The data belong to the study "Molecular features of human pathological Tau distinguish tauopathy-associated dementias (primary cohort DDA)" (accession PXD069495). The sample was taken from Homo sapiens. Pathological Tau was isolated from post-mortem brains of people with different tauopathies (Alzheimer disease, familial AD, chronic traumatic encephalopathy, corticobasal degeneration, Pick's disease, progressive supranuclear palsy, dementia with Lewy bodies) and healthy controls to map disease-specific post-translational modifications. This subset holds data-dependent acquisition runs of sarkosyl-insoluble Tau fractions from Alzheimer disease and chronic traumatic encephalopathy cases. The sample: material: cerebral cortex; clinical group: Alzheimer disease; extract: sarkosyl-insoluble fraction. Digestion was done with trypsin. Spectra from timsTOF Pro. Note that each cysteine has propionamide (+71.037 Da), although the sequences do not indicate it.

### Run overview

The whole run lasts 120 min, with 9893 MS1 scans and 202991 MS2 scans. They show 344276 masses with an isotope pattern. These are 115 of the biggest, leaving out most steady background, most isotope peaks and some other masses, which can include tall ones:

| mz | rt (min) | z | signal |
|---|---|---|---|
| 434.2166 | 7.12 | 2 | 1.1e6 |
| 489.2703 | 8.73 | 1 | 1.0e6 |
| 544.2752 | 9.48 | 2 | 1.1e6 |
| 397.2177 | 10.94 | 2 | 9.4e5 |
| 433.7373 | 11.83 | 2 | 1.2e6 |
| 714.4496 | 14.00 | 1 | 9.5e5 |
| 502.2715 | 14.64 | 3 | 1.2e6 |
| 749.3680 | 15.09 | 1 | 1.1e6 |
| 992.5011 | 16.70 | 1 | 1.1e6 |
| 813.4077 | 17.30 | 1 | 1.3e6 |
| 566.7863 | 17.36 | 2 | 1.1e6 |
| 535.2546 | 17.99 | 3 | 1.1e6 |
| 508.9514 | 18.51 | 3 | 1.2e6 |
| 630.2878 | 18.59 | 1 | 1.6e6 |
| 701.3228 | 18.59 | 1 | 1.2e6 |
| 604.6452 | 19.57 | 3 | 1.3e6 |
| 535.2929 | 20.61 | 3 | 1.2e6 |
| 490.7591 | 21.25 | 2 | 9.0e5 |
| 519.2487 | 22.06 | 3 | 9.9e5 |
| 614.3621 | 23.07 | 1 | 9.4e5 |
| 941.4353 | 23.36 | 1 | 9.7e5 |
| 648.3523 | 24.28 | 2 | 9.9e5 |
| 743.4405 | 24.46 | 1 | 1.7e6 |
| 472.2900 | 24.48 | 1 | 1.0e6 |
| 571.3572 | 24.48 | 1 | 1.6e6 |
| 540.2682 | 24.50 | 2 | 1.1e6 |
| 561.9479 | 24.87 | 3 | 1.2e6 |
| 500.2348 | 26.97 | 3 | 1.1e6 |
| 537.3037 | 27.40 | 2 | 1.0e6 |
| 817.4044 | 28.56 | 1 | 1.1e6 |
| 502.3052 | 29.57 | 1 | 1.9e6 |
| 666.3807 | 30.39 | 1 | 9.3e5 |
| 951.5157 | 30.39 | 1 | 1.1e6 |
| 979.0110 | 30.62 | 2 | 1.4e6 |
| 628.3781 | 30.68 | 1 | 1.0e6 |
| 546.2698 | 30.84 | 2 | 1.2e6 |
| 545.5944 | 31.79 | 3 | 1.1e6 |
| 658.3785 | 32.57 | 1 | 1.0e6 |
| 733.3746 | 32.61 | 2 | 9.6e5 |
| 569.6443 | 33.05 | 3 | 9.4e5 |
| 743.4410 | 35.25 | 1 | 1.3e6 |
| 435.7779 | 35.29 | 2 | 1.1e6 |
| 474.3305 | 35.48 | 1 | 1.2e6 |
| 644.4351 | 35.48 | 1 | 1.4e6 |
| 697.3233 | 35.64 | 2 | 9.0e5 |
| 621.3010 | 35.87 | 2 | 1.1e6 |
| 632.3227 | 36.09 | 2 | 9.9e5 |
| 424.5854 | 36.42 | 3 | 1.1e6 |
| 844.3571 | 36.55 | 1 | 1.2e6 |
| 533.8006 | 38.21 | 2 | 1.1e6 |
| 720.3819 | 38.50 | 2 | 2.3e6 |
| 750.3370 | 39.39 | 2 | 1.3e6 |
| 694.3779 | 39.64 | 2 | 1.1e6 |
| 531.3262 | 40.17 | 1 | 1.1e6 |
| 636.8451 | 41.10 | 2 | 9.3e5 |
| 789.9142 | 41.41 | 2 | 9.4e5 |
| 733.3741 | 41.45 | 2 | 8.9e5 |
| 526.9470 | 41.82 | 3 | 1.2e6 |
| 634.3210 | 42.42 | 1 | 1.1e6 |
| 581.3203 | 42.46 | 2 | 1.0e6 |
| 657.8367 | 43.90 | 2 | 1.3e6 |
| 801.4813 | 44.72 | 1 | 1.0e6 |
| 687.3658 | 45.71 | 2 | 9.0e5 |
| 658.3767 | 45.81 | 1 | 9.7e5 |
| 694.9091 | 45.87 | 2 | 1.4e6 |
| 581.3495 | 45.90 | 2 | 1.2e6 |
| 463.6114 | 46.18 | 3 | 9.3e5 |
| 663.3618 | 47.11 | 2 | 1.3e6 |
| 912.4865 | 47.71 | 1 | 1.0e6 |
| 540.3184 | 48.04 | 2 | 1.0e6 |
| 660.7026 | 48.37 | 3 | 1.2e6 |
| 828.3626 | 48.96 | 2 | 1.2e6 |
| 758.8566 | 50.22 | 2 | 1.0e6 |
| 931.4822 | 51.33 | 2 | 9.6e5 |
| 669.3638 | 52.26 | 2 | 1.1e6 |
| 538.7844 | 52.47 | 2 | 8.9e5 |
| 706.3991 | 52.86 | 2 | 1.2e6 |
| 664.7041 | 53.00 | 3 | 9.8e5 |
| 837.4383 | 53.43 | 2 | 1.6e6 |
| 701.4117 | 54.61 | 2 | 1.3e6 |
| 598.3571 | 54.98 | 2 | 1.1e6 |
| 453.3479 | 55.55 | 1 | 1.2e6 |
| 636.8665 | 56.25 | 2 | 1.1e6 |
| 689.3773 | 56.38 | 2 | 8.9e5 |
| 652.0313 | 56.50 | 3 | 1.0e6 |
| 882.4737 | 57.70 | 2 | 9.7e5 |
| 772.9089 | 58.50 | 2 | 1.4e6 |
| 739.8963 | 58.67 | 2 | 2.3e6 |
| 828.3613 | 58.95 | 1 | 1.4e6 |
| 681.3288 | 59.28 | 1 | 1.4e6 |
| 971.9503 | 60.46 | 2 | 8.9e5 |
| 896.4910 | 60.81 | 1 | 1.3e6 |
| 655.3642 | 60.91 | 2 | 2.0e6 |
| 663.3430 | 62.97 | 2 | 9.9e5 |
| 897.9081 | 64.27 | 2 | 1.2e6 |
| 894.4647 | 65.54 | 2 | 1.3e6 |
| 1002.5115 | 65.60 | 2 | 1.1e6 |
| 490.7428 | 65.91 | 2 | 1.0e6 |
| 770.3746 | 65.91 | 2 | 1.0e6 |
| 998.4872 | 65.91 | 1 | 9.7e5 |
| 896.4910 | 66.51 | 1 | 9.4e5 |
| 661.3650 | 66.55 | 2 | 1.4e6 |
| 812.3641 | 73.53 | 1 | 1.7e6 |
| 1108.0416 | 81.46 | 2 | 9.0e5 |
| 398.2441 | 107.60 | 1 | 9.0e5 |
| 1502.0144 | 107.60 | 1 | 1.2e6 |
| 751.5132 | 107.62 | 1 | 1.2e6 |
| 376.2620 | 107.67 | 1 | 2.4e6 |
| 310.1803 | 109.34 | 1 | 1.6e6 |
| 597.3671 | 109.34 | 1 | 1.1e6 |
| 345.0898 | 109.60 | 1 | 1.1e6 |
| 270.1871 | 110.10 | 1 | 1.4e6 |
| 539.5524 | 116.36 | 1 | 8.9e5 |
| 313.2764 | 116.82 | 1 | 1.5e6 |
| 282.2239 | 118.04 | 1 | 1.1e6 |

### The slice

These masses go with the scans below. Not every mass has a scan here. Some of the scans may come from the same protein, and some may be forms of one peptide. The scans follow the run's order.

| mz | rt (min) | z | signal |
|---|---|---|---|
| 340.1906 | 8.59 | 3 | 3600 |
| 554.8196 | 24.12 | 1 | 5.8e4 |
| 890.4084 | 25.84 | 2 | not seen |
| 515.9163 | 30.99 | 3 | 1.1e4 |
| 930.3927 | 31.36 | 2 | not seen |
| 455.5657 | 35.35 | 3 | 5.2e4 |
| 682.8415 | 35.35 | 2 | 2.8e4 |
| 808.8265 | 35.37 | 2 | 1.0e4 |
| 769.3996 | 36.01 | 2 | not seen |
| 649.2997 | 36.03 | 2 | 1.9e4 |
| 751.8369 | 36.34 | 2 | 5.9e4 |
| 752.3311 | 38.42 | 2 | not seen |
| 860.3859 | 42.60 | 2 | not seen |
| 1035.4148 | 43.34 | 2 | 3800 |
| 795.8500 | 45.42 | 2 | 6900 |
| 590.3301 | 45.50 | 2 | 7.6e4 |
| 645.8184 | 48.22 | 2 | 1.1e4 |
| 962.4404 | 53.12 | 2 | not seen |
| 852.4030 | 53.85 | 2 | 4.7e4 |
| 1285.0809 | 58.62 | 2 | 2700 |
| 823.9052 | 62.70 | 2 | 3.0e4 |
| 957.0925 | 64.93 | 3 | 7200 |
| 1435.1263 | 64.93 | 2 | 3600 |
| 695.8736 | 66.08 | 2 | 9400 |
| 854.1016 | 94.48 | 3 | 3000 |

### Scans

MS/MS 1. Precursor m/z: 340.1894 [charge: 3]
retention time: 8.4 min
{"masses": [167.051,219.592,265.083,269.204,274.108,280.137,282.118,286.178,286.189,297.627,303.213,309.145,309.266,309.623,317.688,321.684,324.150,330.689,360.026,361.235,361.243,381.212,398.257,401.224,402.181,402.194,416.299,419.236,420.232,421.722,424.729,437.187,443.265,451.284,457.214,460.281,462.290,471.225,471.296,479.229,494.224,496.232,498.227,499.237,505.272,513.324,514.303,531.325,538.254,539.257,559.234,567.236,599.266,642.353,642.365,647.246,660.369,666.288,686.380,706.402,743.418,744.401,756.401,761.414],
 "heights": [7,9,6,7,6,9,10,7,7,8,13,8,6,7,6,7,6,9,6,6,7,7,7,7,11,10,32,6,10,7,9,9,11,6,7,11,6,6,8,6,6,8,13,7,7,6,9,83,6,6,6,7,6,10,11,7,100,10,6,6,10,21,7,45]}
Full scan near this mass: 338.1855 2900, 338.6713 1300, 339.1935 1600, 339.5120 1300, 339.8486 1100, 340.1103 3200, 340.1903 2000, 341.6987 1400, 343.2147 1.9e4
Peak annotations:
mz,ion
303.213,y2 +KR
416.299,y3 +L
531.325,y4 +D
660.369,y5 +E
330.689,y5²⁺
761.414,y6 +T
381.212,y6²⁺
424.729,y7²⁺ +S
286.189,y2-NH3
514.303,y4-NH3
642.353,y5-H2O
321.684,y5-H2O²⁺
Match: GLSTEDLKR (prob. 99%)
Protein: Peripheral plasma membrane protein CASK (CASK, O14936)

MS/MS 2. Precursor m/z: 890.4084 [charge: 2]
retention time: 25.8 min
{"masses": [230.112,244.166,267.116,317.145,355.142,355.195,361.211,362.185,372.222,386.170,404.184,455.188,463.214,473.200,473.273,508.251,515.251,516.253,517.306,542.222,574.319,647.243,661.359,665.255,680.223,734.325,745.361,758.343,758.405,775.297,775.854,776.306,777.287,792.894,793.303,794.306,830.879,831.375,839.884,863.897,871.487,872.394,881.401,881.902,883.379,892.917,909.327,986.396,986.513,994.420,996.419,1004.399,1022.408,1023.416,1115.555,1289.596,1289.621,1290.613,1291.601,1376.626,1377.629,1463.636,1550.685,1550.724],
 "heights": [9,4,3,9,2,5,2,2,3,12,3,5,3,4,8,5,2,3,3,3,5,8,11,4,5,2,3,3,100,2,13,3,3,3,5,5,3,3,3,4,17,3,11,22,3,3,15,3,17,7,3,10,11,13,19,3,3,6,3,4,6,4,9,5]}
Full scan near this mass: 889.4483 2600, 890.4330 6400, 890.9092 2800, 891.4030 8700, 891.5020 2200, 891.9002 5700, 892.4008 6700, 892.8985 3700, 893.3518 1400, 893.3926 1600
Peak annotations:
mz,ion
244.166,y2 +PK
372.222,y3 +Q
473.273,y4 +T
574.319,y5 +T
661.359,y6 +S
758.405,y7 +P
871.487,y8 +L
986.513,y9 +D
1115.555,y10 +E
1289.596,y11 +C
1376.626,y12 +S
1550.685,y14 +SS
775.854,y14²⁺
839.884,y15²⁺ +Q
230.112,b2 +TQ
317.145,b3 +S
404.184,b4 +S
665.255,b6 +SC
794.306,b7 +E
909.327,b8 +D
1022.408,b9 +L
355.195,y3-NH3
830.879,y15-H2O²⁺
831.375,y15-NH3²⁺
386.170,b4-H2O
473.200,b5-H2O
647.243,b6-H2O
1004.399,b9-H2O
994.420,a9
881.401,prec-H2O²⁺
881.902,prec-NH3²⁺
1023.416,b9 isotope
1377.629,y12 isotope
Match: TQSSSCEDLPSTTQPK (prob. 99%)
Protein: a variant or close relative of Peripheral plasma membrane protein CASK (CASK, O14936)

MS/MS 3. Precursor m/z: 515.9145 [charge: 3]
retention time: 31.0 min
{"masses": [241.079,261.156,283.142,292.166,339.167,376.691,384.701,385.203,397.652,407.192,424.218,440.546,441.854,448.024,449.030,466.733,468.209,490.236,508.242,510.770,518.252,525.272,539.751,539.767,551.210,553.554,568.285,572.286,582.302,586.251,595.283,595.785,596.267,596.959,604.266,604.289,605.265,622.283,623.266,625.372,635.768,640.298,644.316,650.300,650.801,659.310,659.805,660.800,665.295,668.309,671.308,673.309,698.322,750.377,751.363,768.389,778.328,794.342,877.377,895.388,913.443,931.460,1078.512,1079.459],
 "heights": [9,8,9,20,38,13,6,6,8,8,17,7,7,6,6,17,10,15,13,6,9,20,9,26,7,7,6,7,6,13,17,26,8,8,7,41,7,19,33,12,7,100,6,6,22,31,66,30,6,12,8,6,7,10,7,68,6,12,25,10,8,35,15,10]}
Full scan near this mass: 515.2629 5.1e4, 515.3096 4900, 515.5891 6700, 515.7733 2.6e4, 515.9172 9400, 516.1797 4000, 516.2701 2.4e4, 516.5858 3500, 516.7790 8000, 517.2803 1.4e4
Peak annotations:
mz,ion
261.156,y2 +NK
424.218,y3 +Y
525.272,y4 +T
640.298,y5 +D
768.389,y6 +K
384.701,y6²⁺
931.460,y7 +Y
1078.512,y8 +F
539.767,y8²⁺
604.289,y9²⁺ +E
668.309,y10²⁺ +Q
339.167,b3 +(pyro)-EVQ
468.209,b4 +E
778.328,b6 +FY
407.192,y3-NH3
508.242,y4-NH3
622.283,y5-H2O
623.266,y5-NH3
750.377,y6-H2O
751.363,y6-NH3
913.443,y7-H2O
595.283,y9-H2O²⁺
659.310,y10-H2O²⁺
659.805,y10-NH3²⁺
292.166,int. YK
Match: (pyro)-EVQEFYKDTYNK (prob. 70%)
Protein: CD9 antigen (CD9, P21926), if the peptide is right

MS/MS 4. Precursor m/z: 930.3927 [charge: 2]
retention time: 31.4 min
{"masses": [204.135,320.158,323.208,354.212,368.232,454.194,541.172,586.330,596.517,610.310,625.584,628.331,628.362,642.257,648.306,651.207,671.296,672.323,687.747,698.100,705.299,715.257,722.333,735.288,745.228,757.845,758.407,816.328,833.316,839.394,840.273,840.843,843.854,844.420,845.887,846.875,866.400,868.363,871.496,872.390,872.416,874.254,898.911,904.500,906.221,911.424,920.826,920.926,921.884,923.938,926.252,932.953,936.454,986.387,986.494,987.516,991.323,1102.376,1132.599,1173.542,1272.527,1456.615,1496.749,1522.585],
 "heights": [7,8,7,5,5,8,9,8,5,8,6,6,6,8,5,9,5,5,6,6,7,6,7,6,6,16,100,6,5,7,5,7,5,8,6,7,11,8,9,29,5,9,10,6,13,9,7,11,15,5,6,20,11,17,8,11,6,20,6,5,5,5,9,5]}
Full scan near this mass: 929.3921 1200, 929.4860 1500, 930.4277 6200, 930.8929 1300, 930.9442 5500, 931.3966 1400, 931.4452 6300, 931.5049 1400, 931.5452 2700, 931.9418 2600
Peak annotations: no assignments
Match: none found

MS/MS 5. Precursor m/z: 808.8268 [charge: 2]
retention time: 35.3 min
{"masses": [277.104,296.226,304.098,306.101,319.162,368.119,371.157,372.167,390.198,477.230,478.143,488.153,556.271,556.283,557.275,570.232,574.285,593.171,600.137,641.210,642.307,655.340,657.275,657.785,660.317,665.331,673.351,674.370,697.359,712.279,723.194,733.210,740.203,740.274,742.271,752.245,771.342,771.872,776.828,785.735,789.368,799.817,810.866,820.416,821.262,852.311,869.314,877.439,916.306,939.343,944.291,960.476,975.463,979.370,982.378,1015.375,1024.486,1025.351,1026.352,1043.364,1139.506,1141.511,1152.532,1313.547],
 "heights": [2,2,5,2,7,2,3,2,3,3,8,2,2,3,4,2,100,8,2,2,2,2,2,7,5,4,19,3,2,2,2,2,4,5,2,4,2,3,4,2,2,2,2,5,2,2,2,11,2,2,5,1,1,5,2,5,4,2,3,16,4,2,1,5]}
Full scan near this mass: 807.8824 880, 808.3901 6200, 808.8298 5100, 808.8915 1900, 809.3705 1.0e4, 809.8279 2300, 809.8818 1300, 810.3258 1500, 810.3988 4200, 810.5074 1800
Peak annotations:
mz,ion
319.162,y3 +DGK
390.198,y4 +A
477.230,y5 +S
574.285,y6 +P
673.351,y7 +V
820.416,y8 +F
877.439,y9 +G
1024.486,y10 +M(ox)
1139.506,y11 +D
1313.547,y12 +C
657.275,y12²⁺
304.098,b2 +CE
478.143,b3 +C
593.171,b4 +D
740.203,b5 +M(ox)
944.291,b7 +GF
1043.364,b8 +V
556.271,y6-H2O
655.340,y7-H2O
960.476,y10-CH4SO
979.370,b8-CH4SO
1025.351,b8-H2O
776.828,prec-CH4SO²⁺
799.817,prec-H2O²⁺
371.157,int. PSAD
Match: CECDM(ox)GFVPSADGK (prob. 99%)
Protein: Fibrillin-1 (FBN1, P35555)

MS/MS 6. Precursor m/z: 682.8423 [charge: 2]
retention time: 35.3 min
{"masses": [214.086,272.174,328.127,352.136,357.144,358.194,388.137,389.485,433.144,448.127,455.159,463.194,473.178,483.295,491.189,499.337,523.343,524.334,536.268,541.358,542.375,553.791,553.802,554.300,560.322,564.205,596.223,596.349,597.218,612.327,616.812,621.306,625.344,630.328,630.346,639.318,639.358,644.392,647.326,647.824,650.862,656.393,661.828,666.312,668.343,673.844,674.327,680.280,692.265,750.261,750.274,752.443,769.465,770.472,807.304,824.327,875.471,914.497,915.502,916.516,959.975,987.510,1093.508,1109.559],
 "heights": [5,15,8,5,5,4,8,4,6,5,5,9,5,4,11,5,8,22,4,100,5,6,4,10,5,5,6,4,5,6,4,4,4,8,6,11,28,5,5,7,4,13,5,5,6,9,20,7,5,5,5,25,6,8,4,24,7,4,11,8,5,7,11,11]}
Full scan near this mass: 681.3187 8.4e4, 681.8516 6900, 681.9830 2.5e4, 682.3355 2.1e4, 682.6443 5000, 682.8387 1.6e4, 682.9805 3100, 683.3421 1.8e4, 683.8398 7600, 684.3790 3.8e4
Peak annotations:
mz,ion
272.174,y2 +PR
541.358,y4 +IR
656.393,y5 +D
769.465,y6 +L
553.791,y8²⁺ +CY
639.318,y10²⁺ +GN
433.144,b4
596.223,b5 +Y
824.327,b7 +LD
1093.508,b9 +IR
523.343,y4-H2O
524.334,y4-NH3
639.358,y5-NH3
752.443,y6-NH3
915.502,y7-NH3
630.328,y10-H2O²⁺
692.265,b6-NH3
807.304,b7-NH3
673.844,prec-H2O²⁺
674.327,prec-NH3²⁺
Match: SGNCYLDIRPR (prob. 99%)
Protein: Fibrillin-1 (FBN1, P35555)

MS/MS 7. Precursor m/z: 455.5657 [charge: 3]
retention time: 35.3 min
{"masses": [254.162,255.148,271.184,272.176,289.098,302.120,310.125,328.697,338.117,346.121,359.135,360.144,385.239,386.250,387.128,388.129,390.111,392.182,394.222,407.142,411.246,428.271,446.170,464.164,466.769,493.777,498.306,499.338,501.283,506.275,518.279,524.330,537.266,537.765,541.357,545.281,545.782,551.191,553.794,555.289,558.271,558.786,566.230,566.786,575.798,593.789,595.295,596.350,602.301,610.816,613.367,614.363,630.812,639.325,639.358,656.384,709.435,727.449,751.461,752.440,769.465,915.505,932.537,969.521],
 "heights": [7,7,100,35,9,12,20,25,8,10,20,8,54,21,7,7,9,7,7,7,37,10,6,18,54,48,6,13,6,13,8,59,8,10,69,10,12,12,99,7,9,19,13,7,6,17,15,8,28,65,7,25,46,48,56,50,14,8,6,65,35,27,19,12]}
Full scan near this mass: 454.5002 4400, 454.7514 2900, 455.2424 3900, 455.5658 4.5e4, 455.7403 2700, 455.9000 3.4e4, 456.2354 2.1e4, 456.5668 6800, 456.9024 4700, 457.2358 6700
Same neutral mass as scan 6, in a different charge state and at about the same time. Recurring here: that scan's y2, y4, y5, y6, y8²⁺ and y10²⁺.
Peak annotations:
mz,ion
272.176,y2 +PR
428.271,y3 +R
541.357,y4 +I
271.184,y4²⁺
656.384,y5 +D
328.697,y5²⁺
769.465,y6 +L
385.239,y6²⁺
932.537,y7 +Y
466.769,y7²⁺
553.794,y8²⁺ +C
610.816,y9²⁺ +N
639.325,y10²⁺ +G
254.162,y2-H2O
255.148,y2-NH3
411.246,y3-NH3
524.330,y4-NH3
639.358,y5-NH3
751.461,y6-H2O
752.440,y6-NH3
915.505,y7-NH3
545.281,y8-NH3²⁺
602.301,y9-NH3²⁺
630.812,y10-NH3²⁺
289.098,int. NC
310.125,int. CY-CO
338.117,int. CY
346.121,int. GNC
392.182,int. YLD
498.306,int. LDIR
566.230,int. CYLD
545.782,y8-NH3²⁺ isotope
Match: SGNCYLDIRPR (prob. 99%)
Protein: Fibrillin-1 (FBN1, P35555)

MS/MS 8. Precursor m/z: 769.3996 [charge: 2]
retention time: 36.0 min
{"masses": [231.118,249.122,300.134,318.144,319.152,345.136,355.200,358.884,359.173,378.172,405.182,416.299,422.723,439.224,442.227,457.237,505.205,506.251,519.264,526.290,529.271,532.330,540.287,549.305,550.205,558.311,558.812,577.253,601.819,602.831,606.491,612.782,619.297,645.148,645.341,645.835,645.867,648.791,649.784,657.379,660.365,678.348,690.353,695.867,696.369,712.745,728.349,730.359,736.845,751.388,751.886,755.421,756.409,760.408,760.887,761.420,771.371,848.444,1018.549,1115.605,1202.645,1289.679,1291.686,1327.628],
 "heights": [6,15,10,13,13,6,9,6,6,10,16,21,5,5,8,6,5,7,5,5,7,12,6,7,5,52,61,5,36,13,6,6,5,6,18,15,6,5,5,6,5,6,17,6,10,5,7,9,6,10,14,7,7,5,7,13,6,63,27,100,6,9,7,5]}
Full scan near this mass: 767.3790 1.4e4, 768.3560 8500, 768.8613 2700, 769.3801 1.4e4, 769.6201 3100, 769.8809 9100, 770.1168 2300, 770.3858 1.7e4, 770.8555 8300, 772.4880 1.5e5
Compared with scan 1, this peptide measures about 519.24 Da heavier. The peaks in common include scan 1's y3, y5 and y6.
Peak annotations:
mz,ion
416.299,y3 +LKR
660.365,y5 +ED
761.420,y6 +T
848.444,y7 +S
1018.549,y9 +GL
1115.605,y10 +P
558.311,y10²⁺
1202.645,y11 +S
601.819,y11²⁺
1289.679,y12 +S
645.341,y12²⁺
695.867,y13²⁺ +T
249.122,b2 +FT
577.253,b6
690.353,b7 +L
549.305,y10-H2O²⁺
318.144,b3-H2O
405.182,b4-H2O
760.887,prec-NH3²⁺
355.200,int. SPGL
558.812,y10²⁺ isotope
696.369,y13²⁺ isotope
Match: FTSSPGLSTEDLKR (prob. 99%)
Protein: Peripheral plasma membrane protein CASK (CASK, O14936)

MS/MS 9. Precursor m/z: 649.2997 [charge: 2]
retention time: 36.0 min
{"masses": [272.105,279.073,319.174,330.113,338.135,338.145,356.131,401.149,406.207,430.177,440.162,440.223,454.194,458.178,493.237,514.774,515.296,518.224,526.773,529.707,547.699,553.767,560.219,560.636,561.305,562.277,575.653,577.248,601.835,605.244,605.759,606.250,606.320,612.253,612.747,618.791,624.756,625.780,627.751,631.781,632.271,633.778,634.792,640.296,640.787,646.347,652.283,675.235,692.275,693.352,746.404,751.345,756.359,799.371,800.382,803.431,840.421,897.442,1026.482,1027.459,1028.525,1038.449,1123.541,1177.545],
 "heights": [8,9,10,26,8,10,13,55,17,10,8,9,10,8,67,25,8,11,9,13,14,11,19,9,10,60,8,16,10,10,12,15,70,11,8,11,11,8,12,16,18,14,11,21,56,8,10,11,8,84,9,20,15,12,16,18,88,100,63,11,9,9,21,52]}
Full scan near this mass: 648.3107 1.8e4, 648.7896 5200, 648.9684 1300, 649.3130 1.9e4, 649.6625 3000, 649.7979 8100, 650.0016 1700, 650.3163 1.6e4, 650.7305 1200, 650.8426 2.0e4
Peak annotations:
mz,ion
319.174,y3 +SGR
406.207,y4 +S
493.237,y5 +S
606.320,y6 +L
693.352,y7 +S
840.421,y8 +F
897.442,y9 +G
1026.482,y10 +E
1123.541,y11 +P
562.277,y11²⁺
272.105,b2 +CP
401.149,b3 +E
458.178,b4 +G
605.244,b5 +F
692.275,b6 +S
440.223,y9-H2O²⁺
553.767,y11-NH3²⁺
440.162,b4-H2O
430.177,a4
577.248,a5
640.296,prec-H2O²⁺
640.787,prec-NH3²⁺
518.224,int. PEGFS
Match: CPEGFSLSSSGR (prob. 99%)
Protein: Fibrillin-1 (FBN1, P35555)

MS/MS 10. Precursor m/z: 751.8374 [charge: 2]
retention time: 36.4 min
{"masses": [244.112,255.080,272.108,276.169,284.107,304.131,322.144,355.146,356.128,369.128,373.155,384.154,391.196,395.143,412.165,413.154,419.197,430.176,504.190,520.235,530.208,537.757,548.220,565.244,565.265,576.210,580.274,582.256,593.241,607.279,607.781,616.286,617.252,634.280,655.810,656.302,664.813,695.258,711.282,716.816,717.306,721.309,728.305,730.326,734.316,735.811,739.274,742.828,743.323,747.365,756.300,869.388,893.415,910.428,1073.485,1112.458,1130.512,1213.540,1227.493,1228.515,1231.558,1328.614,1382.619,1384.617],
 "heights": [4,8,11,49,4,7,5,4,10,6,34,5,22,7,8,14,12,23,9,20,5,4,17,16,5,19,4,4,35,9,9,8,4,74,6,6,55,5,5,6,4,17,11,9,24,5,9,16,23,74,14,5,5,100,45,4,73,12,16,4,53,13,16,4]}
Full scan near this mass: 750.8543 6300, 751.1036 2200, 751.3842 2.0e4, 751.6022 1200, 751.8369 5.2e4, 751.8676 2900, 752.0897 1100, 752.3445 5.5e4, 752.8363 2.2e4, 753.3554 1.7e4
Peak annotations:
mz,ion
276.169,y2 +TR
391.196,y3 +D
520.235,y4 +E
634.280,y5 +N
747.365,y6 +L
910.428,y7 +Y
1073.485,y8 +Y
1130.512,y9 +G
1231.558,y10 +T
616.286,y10²⁺
1328.614,y11 +P
664.813,y11²⁺
272.108,b2 +CP
373.155,b3 +T
430.176,b4 +G
593.241,b5 +Y
756.300,b6 +Y
869.388,b7 +L
1112.458,b9 +NE
1227.493,b10 +D
617.252,y5-NH3
730.326,y6-NH3
893.415,y7-NH3
1213.540,y10-H2O
607.279,y10-H2O²⁺
607.781,y10-NH3²⁺
655.810,y11-H2O²⁺
656.302,y11-NH3²⁺
355.146,b3-H2O
412.165,b4-H2O
244.112,a2
565.244,a5
728.305,a6
742.828,prec-H2O²⁺
743.323,prec-NH3²⁺
384.154,int. GYY
419.197,int. PTGY
582.256,int. PTGYY
Match: CPTGYYLNEDTR (prob. 99%)
Protein: Fibrillin-1 (FBN1, P35555)

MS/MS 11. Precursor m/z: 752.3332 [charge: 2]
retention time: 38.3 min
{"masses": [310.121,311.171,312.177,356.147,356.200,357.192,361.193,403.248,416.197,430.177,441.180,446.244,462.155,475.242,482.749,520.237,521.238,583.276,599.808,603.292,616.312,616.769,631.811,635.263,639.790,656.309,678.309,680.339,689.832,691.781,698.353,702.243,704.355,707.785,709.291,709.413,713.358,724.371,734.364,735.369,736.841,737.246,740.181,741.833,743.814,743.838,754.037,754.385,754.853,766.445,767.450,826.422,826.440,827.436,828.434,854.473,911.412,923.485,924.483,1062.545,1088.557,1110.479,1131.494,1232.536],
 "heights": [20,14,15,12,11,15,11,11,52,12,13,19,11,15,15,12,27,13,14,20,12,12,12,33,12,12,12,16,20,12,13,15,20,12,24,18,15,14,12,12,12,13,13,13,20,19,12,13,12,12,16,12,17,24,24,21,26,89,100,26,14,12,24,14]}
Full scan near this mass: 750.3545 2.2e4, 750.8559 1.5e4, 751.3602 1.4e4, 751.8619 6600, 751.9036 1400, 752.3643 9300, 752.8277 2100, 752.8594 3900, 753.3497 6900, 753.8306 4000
Against scan 10, this peptide measures about 0.99 Da heavier. The peaks in common include that scan's b4 and y4. Moved by the same mass, divided by the ion's charge: scan 10's y5 to 635.263, y7 to 911.412, y9 to 1131.494, y10 to 1232.536, y10²⁺ to 616.769.
Peak annotations:
mz,ion
520.237,y4
635.263,y5 +N(deam)
911.412,y7 +YL
1131.494,y9 +GY
1232.536,y10 +T
616.769,y10²⁺
430.177,b4
743.814,prec-NH3²⁺
Match: CPTGYYLN(deam)EDTR (prob. 70%)
Protein: Fibrillin-1 (FBN1, P35555), if the peptide is right

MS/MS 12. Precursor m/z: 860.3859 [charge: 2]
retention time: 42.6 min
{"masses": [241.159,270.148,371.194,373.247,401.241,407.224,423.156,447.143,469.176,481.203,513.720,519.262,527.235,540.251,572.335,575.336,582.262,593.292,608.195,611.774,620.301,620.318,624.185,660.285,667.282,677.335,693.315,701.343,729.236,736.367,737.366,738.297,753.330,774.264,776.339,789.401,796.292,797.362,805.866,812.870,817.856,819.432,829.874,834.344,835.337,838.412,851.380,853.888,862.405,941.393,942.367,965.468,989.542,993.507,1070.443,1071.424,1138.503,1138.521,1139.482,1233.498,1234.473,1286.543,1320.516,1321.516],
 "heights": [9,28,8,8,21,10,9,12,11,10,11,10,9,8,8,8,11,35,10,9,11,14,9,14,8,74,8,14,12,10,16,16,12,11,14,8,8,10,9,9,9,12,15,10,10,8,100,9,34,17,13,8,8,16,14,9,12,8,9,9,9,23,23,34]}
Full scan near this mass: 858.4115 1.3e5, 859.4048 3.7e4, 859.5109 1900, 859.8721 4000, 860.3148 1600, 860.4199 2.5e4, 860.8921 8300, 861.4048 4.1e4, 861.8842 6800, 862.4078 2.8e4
Peak annotations:
mz,ion
620.318,y5
677.335,y6 +G
851.380,y7 +C
1138.521,y9 +CI
582.262,b5
834.344,y7-NH3
738.297,b6-H2O
469.176,int. GTYM(ox)
Match: IGTYM(ox)CICGPGYQR (prob. 75%)
Protein: Fibrillin-1 (FBN1, P35555), if the peptide is right

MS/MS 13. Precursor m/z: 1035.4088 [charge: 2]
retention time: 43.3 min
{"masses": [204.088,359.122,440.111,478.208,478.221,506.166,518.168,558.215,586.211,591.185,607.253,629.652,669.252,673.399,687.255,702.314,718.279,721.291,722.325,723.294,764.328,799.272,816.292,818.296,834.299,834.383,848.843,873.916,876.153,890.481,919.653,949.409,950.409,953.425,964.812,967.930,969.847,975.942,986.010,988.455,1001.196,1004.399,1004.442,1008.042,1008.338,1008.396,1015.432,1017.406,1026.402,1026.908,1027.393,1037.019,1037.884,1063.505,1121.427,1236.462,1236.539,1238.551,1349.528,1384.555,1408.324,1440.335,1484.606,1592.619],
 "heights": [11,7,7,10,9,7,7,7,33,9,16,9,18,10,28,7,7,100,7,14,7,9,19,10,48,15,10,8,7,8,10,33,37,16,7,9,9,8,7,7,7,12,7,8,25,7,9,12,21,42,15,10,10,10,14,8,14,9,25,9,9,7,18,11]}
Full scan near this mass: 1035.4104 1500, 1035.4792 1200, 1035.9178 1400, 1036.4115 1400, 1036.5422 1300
Peak annotations:
mz,ion
478.208,y3 +CER
607.253,y4 +E
721.291,y5 +N
834.383,y6 +I
949.409,y7 +D
1236.539,y9 +CL
359.122,b3 +(fo)-TND
834.299,b7
1008.338,b8 +C
1121.427,b9 +L
1236.462,b10 +D
1349.528,b11 +I
1592.619,b13 +NE
816.292,b7-H2O
1026.402,prec-H2O²⁺
1026.908,prec-NH3²⁺
950.409,y7 isotope
Match: (fo)-TNDDQTMCLDINECER (prob. 85%)
Protein: Fibrillin-1 (FBN1, P35555)

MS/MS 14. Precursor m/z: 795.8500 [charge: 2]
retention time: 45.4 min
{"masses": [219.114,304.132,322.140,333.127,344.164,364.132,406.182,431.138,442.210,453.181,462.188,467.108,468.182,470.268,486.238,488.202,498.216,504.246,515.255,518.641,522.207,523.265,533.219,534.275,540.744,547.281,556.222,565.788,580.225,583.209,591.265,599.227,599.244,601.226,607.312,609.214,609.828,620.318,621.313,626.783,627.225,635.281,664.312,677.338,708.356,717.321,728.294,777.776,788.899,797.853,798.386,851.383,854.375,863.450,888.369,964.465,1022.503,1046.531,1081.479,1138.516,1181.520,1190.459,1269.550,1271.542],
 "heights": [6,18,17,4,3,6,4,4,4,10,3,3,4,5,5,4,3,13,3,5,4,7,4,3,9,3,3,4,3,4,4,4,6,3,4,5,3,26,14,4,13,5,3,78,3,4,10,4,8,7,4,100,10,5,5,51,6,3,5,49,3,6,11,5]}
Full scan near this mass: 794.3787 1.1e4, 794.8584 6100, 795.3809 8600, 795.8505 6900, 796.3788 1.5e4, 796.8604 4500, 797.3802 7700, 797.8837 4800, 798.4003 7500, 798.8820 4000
Peak annotations:
mz,ion
523.265,y4
620.318,y5 +P
677.338,y6 +G
851.383,y7 +C
964.465,y8 +I
1138.516,y9 +C
1269.550,y10 +M
635.281,y10²⁺
322.140,b3 +GTY
453.181,b4 +M
627.225,b5 +C
304.132,b3-H2O
609.214,b5-H2O
442.210,int. ICGP
Match: GTYMCICGPGYQR (prob. 99%)
Protein: Fibrillin-1 (FBN1, P35555)

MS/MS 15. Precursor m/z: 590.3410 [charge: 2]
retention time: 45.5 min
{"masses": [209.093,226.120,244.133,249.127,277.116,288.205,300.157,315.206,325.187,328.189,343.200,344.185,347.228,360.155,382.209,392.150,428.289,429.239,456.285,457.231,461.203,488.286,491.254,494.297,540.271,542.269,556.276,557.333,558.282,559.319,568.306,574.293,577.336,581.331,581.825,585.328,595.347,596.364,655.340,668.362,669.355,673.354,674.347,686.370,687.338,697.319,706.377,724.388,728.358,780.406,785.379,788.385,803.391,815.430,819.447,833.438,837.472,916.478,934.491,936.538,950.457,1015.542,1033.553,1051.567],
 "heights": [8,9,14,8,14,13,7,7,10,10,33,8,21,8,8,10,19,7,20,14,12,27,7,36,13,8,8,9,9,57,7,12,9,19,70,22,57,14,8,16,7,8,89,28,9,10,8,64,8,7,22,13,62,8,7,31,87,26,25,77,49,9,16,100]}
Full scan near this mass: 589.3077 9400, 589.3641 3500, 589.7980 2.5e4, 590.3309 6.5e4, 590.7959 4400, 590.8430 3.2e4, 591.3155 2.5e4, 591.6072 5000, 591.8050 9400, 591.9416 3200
Peak annotations:
mz,ion
347.228,y3 +TVK
494.297,y4 +F
595.347,y5 +T
724.388,y6 +E
837.472,y7 +L
936.538,y8 +V
1051.567,y9 +D
244.133,b2 +KD
343.200,b3 +V
456.285,b4 +L
585.328,b5 +E
686.370,b6 +T
833.438,b7 +F
934.491,b8 +T
1033.553,b9 +V
577.336,y5-H2O
706.377,y6-H2O
819.447,y7-H2O
226.120,b2-H2O
325.187,b3-H2O
568.306,b5-NH3
668.362,b6-H2O
669.355,b6-NH3
815.430,b7-H2O
916.478,b8-H2O
1015.542,b9-H2O
315.206,a3
428.289,a4
557.333,a5
581.331,prec-H2O²⁺
581.825,prec-NH3²⁺
328.189,int. DVL
457.231,int. DVLE
491.254,int. LETF
Match: KDVLETFTVK (prob. 99%)
Protein: CD9 antigen (CD9, P21926)

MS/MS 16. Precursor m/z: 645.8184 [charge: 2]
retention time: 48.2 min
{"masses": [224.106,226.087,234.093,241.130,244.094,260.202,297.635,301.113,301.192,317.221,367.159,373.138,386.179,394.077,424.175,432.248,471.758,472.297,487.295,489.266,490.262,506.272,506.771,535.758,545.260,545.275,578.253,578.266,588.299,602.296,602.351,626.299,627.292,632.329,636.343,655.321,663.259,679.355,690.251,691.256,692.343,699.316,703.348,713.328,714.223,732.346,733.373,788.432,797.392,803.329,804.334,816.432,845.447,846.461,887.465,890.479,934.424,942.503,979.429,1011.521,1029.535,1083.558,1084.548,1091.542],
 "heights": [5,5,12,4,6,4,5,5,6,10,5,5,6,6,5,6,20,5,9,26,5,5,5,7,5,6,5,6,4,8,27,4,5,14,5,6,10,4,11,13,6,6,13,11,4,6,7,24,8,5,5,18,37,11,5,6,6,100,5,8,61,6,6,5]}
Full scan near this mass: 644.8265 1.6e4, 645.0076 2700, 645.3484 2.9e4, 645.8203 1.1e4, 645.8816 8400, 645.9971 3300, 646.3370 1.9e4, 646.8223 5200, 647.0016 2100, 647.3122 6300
Peak annotations:
mz,ion
317.221,y3 +GIK
432.248,y4 +D
489.266,y5 +G
602.351,y6 +I
788.432,y7 +W
845.447,y8 +G
942.503,y9 +P
471.758,y9²⁺
1029.535,y10 +S
602.296,y11²⁺ +C
1011.521,y10-H2O
506.272,y10-H2O²⁺
234.093,a2
506.771,y10-H2O²⁺ isotope
Match: SCSPGWIGDGIK (prob. 99%)
Protein: Fibrillin-1 (FBN1, P35555)

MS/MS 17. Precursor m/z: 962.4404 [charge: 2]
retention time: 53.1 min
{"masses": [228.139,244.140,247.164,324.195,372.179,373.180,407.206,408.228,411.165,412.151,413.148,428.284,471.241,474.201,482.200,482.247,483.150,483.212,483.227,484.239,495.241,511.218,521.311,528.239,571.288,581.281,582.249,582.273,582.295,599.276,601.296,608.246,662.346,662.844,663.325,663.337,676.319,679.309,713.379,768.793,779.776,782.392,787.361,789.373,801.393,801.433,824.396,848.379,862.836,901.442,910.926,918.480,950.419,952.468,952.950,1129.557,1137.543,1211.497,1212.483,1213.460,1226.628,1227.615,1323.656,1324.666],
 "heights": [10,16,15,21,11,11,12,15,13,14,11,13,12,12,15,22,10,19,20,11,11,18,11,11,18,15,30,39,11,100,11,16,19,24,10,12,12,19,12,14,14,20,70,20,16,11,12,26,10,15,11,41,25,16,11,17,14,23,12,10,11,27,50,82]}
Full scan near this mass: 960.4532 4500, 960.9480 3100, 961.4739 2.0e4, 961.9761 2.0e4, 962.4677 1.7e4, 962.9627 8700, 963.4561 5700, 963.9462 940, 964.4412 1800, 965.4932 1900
Peak annotations:
mz,ion
787.361,y7
950.419,y8 +Y
1211.497,y10 +SC
848.379,y14²⁺
471.241,b4
713.379,b6 +EI
324.195,b3-H2O
582.273,b5-H2O
782.392,b7-H2O
Match: EVLEEISCYPENNDAK (prob. 90%)
Protein: Peripheral plasma membrane protein CASK (CASK, O14936)
Another precursor seems to contribute: QGQDVAPPPNPGDQIFNK/2 at m/z 961.47, with y4 521.311, b5 528.239, b6 599.276, y10 1129.557

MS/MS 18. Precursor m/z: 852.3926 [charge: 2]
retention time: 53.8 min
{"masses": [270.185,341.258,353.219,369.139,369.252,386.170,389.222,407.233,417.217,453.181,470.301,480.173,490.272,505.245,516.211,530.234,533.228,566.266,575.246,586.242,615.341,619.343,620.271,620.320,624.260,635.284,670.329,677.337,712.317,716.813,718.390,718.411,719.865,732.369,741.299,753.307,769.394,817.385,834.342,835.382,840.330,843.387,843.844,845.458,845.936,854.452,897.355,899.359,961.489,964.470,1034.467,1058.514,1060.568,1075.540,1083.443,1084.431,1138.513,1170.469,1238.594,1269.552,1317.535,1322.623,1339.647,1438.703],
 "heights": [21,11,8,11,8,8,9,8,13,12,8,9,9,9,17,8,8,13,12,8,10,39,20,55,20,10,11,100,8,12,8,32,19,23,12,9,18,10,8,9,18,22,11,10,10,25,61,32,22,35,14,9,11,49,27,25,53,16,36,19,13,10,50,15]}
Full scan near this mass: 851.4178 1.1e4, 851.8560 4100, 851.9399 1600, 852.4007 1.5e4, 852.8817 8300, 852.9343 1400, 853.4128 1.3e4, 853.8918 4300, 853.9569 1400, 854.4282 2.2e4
Relative to scan 14, the neutral mass is about 113.09 Da heavier. Recurring here: that scan's y5, y6, y8, y9, y10 and y10²⁺. Moved by the same mass: scan 14's b4 to 566.266 (b5 here).
Peak annotations:
mz,ion
620.320,y5
677.337,y6 +G
964.470,y8 +IC
1138.513,y9 +C
1269.552,y10 +M
635.284,y10²⁺
716.813,y11²⁺ +Y
566.266,b5
417.217,b4-H2O
835.382,b7-H2O
843.387,prec-H2O²⁺
453.181,int. GTYM
Match: IGTYMCICGPGYQR (prob. 90%)
Protein: Fibrillin-1 (FBN1, P35555)

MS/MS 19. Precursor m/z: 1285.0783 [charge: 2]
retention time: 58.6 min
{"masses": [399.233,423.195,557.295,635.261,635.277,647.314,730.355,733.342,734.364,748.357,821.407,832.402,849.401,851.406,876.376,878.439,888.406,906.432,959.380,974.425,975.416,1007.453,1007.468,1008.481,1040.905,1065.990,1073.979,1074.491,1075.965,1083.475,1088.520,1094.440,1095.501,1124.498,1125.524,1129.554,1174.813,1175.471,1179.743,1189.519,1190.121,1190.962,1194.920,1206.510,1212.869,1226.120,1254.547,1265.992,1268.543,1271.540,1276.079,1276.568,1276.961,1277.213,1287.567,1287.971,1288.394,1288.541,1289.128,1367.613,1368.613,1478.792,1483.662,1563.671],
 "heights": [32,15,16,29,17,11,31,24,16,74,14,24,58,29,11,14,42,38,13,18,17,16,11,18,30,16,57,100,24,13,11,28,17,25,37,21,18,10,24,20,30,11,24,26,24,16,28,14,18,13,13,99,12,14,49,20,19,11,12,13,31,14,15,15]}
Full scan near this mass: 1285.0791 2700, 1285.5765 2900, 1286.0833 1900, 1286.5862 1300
Peak annotations:
mz,ion
557.295,y5
974.425,y8 +NEC
1073.979,y19²⁺
1124.498,y20²⁺ +T
423.195,b4
635.261,b6 +PD
748.357,b7 +I
849.401,b8 +T
906.432,b9 +G
1007.468,b10 +T
1268.543,b12 +SC
1367.613,b13 +V
730.355,b7-H2O
888.406,b9-H2O
821.407,a8
1276.079,prec-H2O²⁺
1276.568,prec-NH3²⁺
Match: TGYTPDITGTSCVDLNECNQAPK (prob. 99%)
Protein: Fibrillin-1 (FBN1, P35555)

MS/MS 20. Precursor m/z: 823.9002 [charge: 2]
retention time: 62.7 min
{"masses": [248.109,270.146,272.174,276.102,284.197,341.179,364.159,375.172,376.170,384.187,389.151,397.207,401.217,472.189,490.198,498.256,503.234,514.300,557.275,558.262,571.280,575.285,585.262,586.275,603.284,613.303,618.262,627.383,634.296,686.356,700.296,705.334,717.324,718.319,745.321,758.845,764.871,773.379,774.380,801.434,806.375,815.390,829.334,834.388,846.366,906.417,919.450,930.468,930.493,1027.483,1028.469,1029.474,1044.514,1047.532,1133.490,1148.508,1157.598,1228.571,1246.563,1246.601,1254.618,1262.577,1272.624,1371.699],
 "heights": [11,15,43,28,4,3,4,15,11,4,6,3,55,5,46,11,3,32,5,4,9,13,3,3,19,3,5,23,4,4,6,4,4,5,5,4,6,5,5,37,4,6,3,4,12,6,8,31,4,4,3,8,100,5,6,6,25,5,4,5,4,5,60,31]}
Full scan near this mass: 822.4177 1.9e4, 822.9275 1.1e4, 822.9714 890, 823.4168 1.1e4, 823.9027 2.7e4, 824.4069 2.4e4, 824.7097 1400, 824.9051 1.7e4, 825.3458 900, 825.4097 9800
Peak annotations:
mz,ion
272.174,y2 +PR
401.217,y3 +E
514.300,y4 +L
627.383,y5 +L
801.434,y6 +C
930.468,y7 +E
1044.514,y8 +N
1157.598,y9 +I
1272.624,y10 +D
1371.699,y11 +V
686.356,y11²⁺
773.379,y12²⁺ +C
276.102,b2 +TC
375.172,b3 +V
490.198,b4 +D
603.284,b5 +I
717.324,b6 +N
846.366,b7 +E
1133.490,b9 +CL
1246.563,b10 +L
384.187,y3-NH3
1027.483,y8-NH3
1254.618,y10-H2O
764.871,y12-NH3²⁺
472.189,b4-H2O
585.262,b5-H2O
700.296,b6-NH3
829.334,b7-NH3
1228.571,b10-H2O
248.109,a2
575.285,a5
815.390,prec-NH3²⁺
389.151,int. CVD
Match: TCVDINECLLEPR (prob. 99%)
Protein: Fibrillin-1 (FBN1, P35555)
Another precursor seems to contribute: LGLVLDQAEAEGVCR/2 at m/z 822.43, with b3 284.197, y5 634.296, y6 705.334, y10 1148.508

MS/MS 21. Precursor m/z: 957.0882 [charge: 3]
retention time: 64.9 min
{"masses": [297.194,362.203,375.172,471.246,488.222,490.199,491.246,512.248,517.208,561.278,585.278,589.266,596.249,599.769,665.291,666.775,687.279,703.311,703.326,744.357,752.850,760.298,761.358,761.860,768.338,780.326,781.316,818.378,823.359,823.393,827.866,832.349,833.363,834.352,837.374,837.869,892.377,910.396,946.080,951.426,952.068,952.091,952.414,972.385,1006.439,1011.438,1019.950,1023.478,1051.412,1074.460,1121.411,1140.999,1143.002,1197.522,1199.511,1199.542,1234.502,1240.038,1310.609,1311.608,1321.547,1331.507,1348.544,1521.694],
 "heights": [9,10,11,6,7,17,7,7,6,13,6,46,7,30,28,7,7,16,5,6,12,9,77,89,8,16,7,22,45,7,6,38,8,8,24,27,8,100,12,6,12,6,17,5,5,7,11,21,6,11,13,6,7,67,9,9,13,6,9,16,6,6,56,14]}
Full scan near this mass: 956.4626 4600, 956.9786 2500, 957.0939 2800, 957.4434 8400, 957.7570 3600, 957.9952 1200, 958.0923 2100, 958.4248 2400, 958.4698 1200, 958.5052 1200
Peak annotations:
mz,ion
362.203,y3 +NTK
491.246,y4 +E
665.291,y5 +C
823.359,y7 +GT
910.396,y8 +S
1023.478,y9 +L
512.248,y9²⁺
1197.522,y10 +C
1310.609,y11 +I
1521.694,y13 +PN
761.358,y13²⁺
818.378,y14²⁺ +N
1140.999,y19²⁺
375.172,b3 +TCV
490.199,b4 +D
589.266,b5 +V
703.311,b6 +N
832.349,b7 +E
1121.411,b9 +CD
1234.502,b10 +L
1348.544,b11 +N
892.377,y8-H2O
1006.439,y9-NH3
752.850,y13-NH3²⁺
1331.507,b11-NH3
951.426,prec-NH3³⁺
488.222,int. CVDV
517.208,int. VNEC
761.860,y13²⁺ isotope
Match: TCVDVNECDLNPNICLSGTCENTK (prob. 99%)
Protein: Fibrillin-1 (FBN1, P35555)

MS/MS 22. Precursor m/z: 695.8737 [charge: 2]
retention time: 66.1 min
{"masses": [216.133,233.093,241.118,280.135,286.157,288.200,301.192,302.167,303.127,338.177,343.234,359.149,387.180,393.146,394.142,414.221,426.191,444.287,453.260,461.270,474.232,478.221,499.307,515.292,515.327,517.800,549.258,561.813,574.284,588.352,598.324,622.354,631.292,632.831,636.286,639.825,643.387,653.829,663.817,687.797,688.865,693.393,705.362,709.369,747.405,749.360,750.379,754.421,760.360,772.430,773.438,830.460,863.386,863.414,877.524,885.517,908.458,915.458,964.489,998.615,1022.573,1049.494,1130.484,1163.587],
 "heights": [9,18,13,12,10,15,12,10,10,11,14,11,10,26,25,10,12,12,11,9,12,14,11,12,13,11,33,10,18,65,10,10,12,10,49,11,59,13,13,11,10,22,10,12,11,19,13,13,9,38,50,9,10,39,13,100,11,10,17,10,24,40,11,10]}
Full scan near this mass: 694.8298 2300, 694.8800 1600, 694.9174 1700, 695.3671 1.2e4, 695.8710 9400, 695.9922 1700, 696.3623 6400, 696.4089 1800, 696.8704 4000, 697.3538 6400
Peak annotations:
mz,ion
288.200,y2 +IR
515.327,y4 +NL
643.387,y5 +Q
772.430,y6 +E
885.517,y7 +L
998.615,y8 +L
393.146,b3 +YDN
754.421,y6-H2O
Match: YDNLLEQNLIR (prob. 99%)
Protein: 26S proteasome non-ATPase regulatory subunit 11 (PSMD11, O00231)

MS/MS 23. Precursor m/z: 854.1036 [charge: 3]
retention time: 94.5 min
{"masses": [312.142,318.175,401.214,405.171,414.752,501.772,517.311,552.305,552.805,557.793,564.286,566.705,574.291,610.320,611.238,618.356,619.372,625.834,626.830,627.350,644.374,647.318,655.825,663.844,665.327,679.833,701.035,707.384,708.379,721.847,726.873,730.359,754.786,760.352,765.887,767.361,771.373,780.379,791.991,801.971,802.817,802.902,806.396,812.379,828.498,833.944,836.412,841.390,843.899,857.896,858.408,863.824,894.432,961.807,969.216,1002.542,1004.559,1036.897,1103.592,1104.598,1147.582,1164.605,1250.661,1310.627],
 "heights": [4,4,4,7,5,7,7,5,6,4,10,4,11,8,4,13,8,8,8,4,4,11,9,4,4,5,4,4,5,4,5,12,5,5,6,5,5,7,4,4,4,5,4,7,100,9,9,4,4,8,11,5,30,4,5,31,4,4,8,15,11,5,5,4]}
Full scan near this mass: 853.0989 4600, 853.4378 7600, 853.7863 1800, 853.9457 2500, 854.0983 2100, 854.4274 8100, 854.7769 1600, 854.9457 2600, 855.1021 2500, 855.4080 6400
Peak annotations:
mz,ion
517.311,y5
618.356,y6 +T
828.498,y8 +PL
414.752,y8²⁺
1002.542,y9 +C
501.772,y9²⁺
1103.592,y10 +T
552.305,y10²⁺
1250.661,y11 +F
625.834,y11²⁺
833.944,y15²⁺
611.238,b6
894.432,b9 +LAV
1147.582,b12 +PGV
574.291,b12²⁺
1310.627,b13 +Y
655.825,b13²⁺
857.896,b16-H2O²⁺
564.286,int. PGVYF
665.327,int. PGVYFT
552.805,y10²⁺ isotope
Match: EEGSAHLAVPGVYFTCPLTGATLR (prob. 90%)
Protein: UBX domain-containing protein 6 (UBXN6, Q9BZV1)

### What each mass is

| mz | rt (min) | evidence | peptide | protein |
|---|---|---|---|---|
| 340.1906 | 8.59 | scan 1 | GLSTEDLKR | CASK |
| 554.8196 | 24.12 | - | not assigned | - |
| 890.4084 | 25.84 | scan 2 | TQSSSCEDLPSTTQPK | a variant or close relative of CASK |
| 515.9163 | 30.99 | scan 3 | (pyro)-EVQEFYKDTYNK (uncertain) | CD9, if the peptide is right |
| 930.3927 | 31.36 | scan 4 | not assigned | - |
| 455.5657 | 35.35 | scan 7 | SGNCYLDIRPR | FBN1 |
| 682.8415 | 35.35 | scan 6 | SGNCYLDIRPR | FBN1 |
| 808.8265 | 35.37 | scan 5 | CECDM(ox)GFVPSADGK | FBN1 |
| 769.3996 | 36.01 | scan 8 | FTSSPGLSTEDLKR | CASK |
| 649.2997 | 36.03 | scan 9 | CPEGFSLSSSGR | FBN1 |
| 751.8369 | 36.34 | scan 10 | CPTGYYLNEDTR | FBN1 |
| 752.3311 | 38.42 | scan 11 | CPTGYYLN(deam)EDTR (uncertain) | FBN1, if the peptide is right |
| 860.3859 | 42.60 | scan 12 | IGTYM(ox)CICGPGYQR (uncertain) | FBN1, if the peptide is right |
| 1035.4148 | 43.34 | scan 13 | (fo)-TNDDQTMCLDINECER | FBN1 |
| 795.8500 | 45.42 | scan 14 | GTYMCICGPGYQR | FBN1 |
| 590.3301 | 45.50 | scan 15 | KDVLETFTVK | CD9 |
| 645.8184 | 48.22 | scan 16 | SCSPGWIGDGIK | FBN1 |
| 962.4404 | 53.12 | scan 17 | EVLEEISCYPENNDAK | CASK |
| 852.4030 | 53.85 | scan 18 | IGTYMCICGPGYQR | FBN1 |
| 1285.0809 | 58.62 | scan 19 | TGYTPDITGTSCVDLNECNQAPK | FBN1 |
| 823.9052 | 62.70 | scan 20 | TCVDINECLLEPR | FBN1 |
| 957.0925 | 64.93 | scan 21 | TCVDVNECDLNPNICLSGTCENTK | FBN1 |
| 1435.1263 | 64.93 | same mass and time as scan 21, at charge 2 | TCVDVNECDLNPNICLSGTCENTK | FBN1 |
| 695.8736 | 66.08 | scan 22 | YDNLLEQNLIR | PSMD11 |
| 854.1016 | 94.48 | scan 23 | EEGSAHLAVPGVYFTCPLTGATLR | UBXN6 |

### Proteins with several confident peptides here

- Scans 1, 2, 8 and 17: 4 peptides of Peripheral plasma membrane protein CASK (CASK, O14936) or of its close relatives.
- Scans 5, 6, 7, 9, 10, 13, 14, 16, 18, 19, 20 and 21: 11 peptides of Fibrillin-1 (FBN1, P35555). These scans cover residues 1277-1300, 1349-1360, 1429-1442, 1531-1541, 1633-1644, 1882-1897, 1970-1982, 2040-2051, 2269-2282 and 2431-2453 of its 2871 residues. Scans 11 and 12 may belong here too.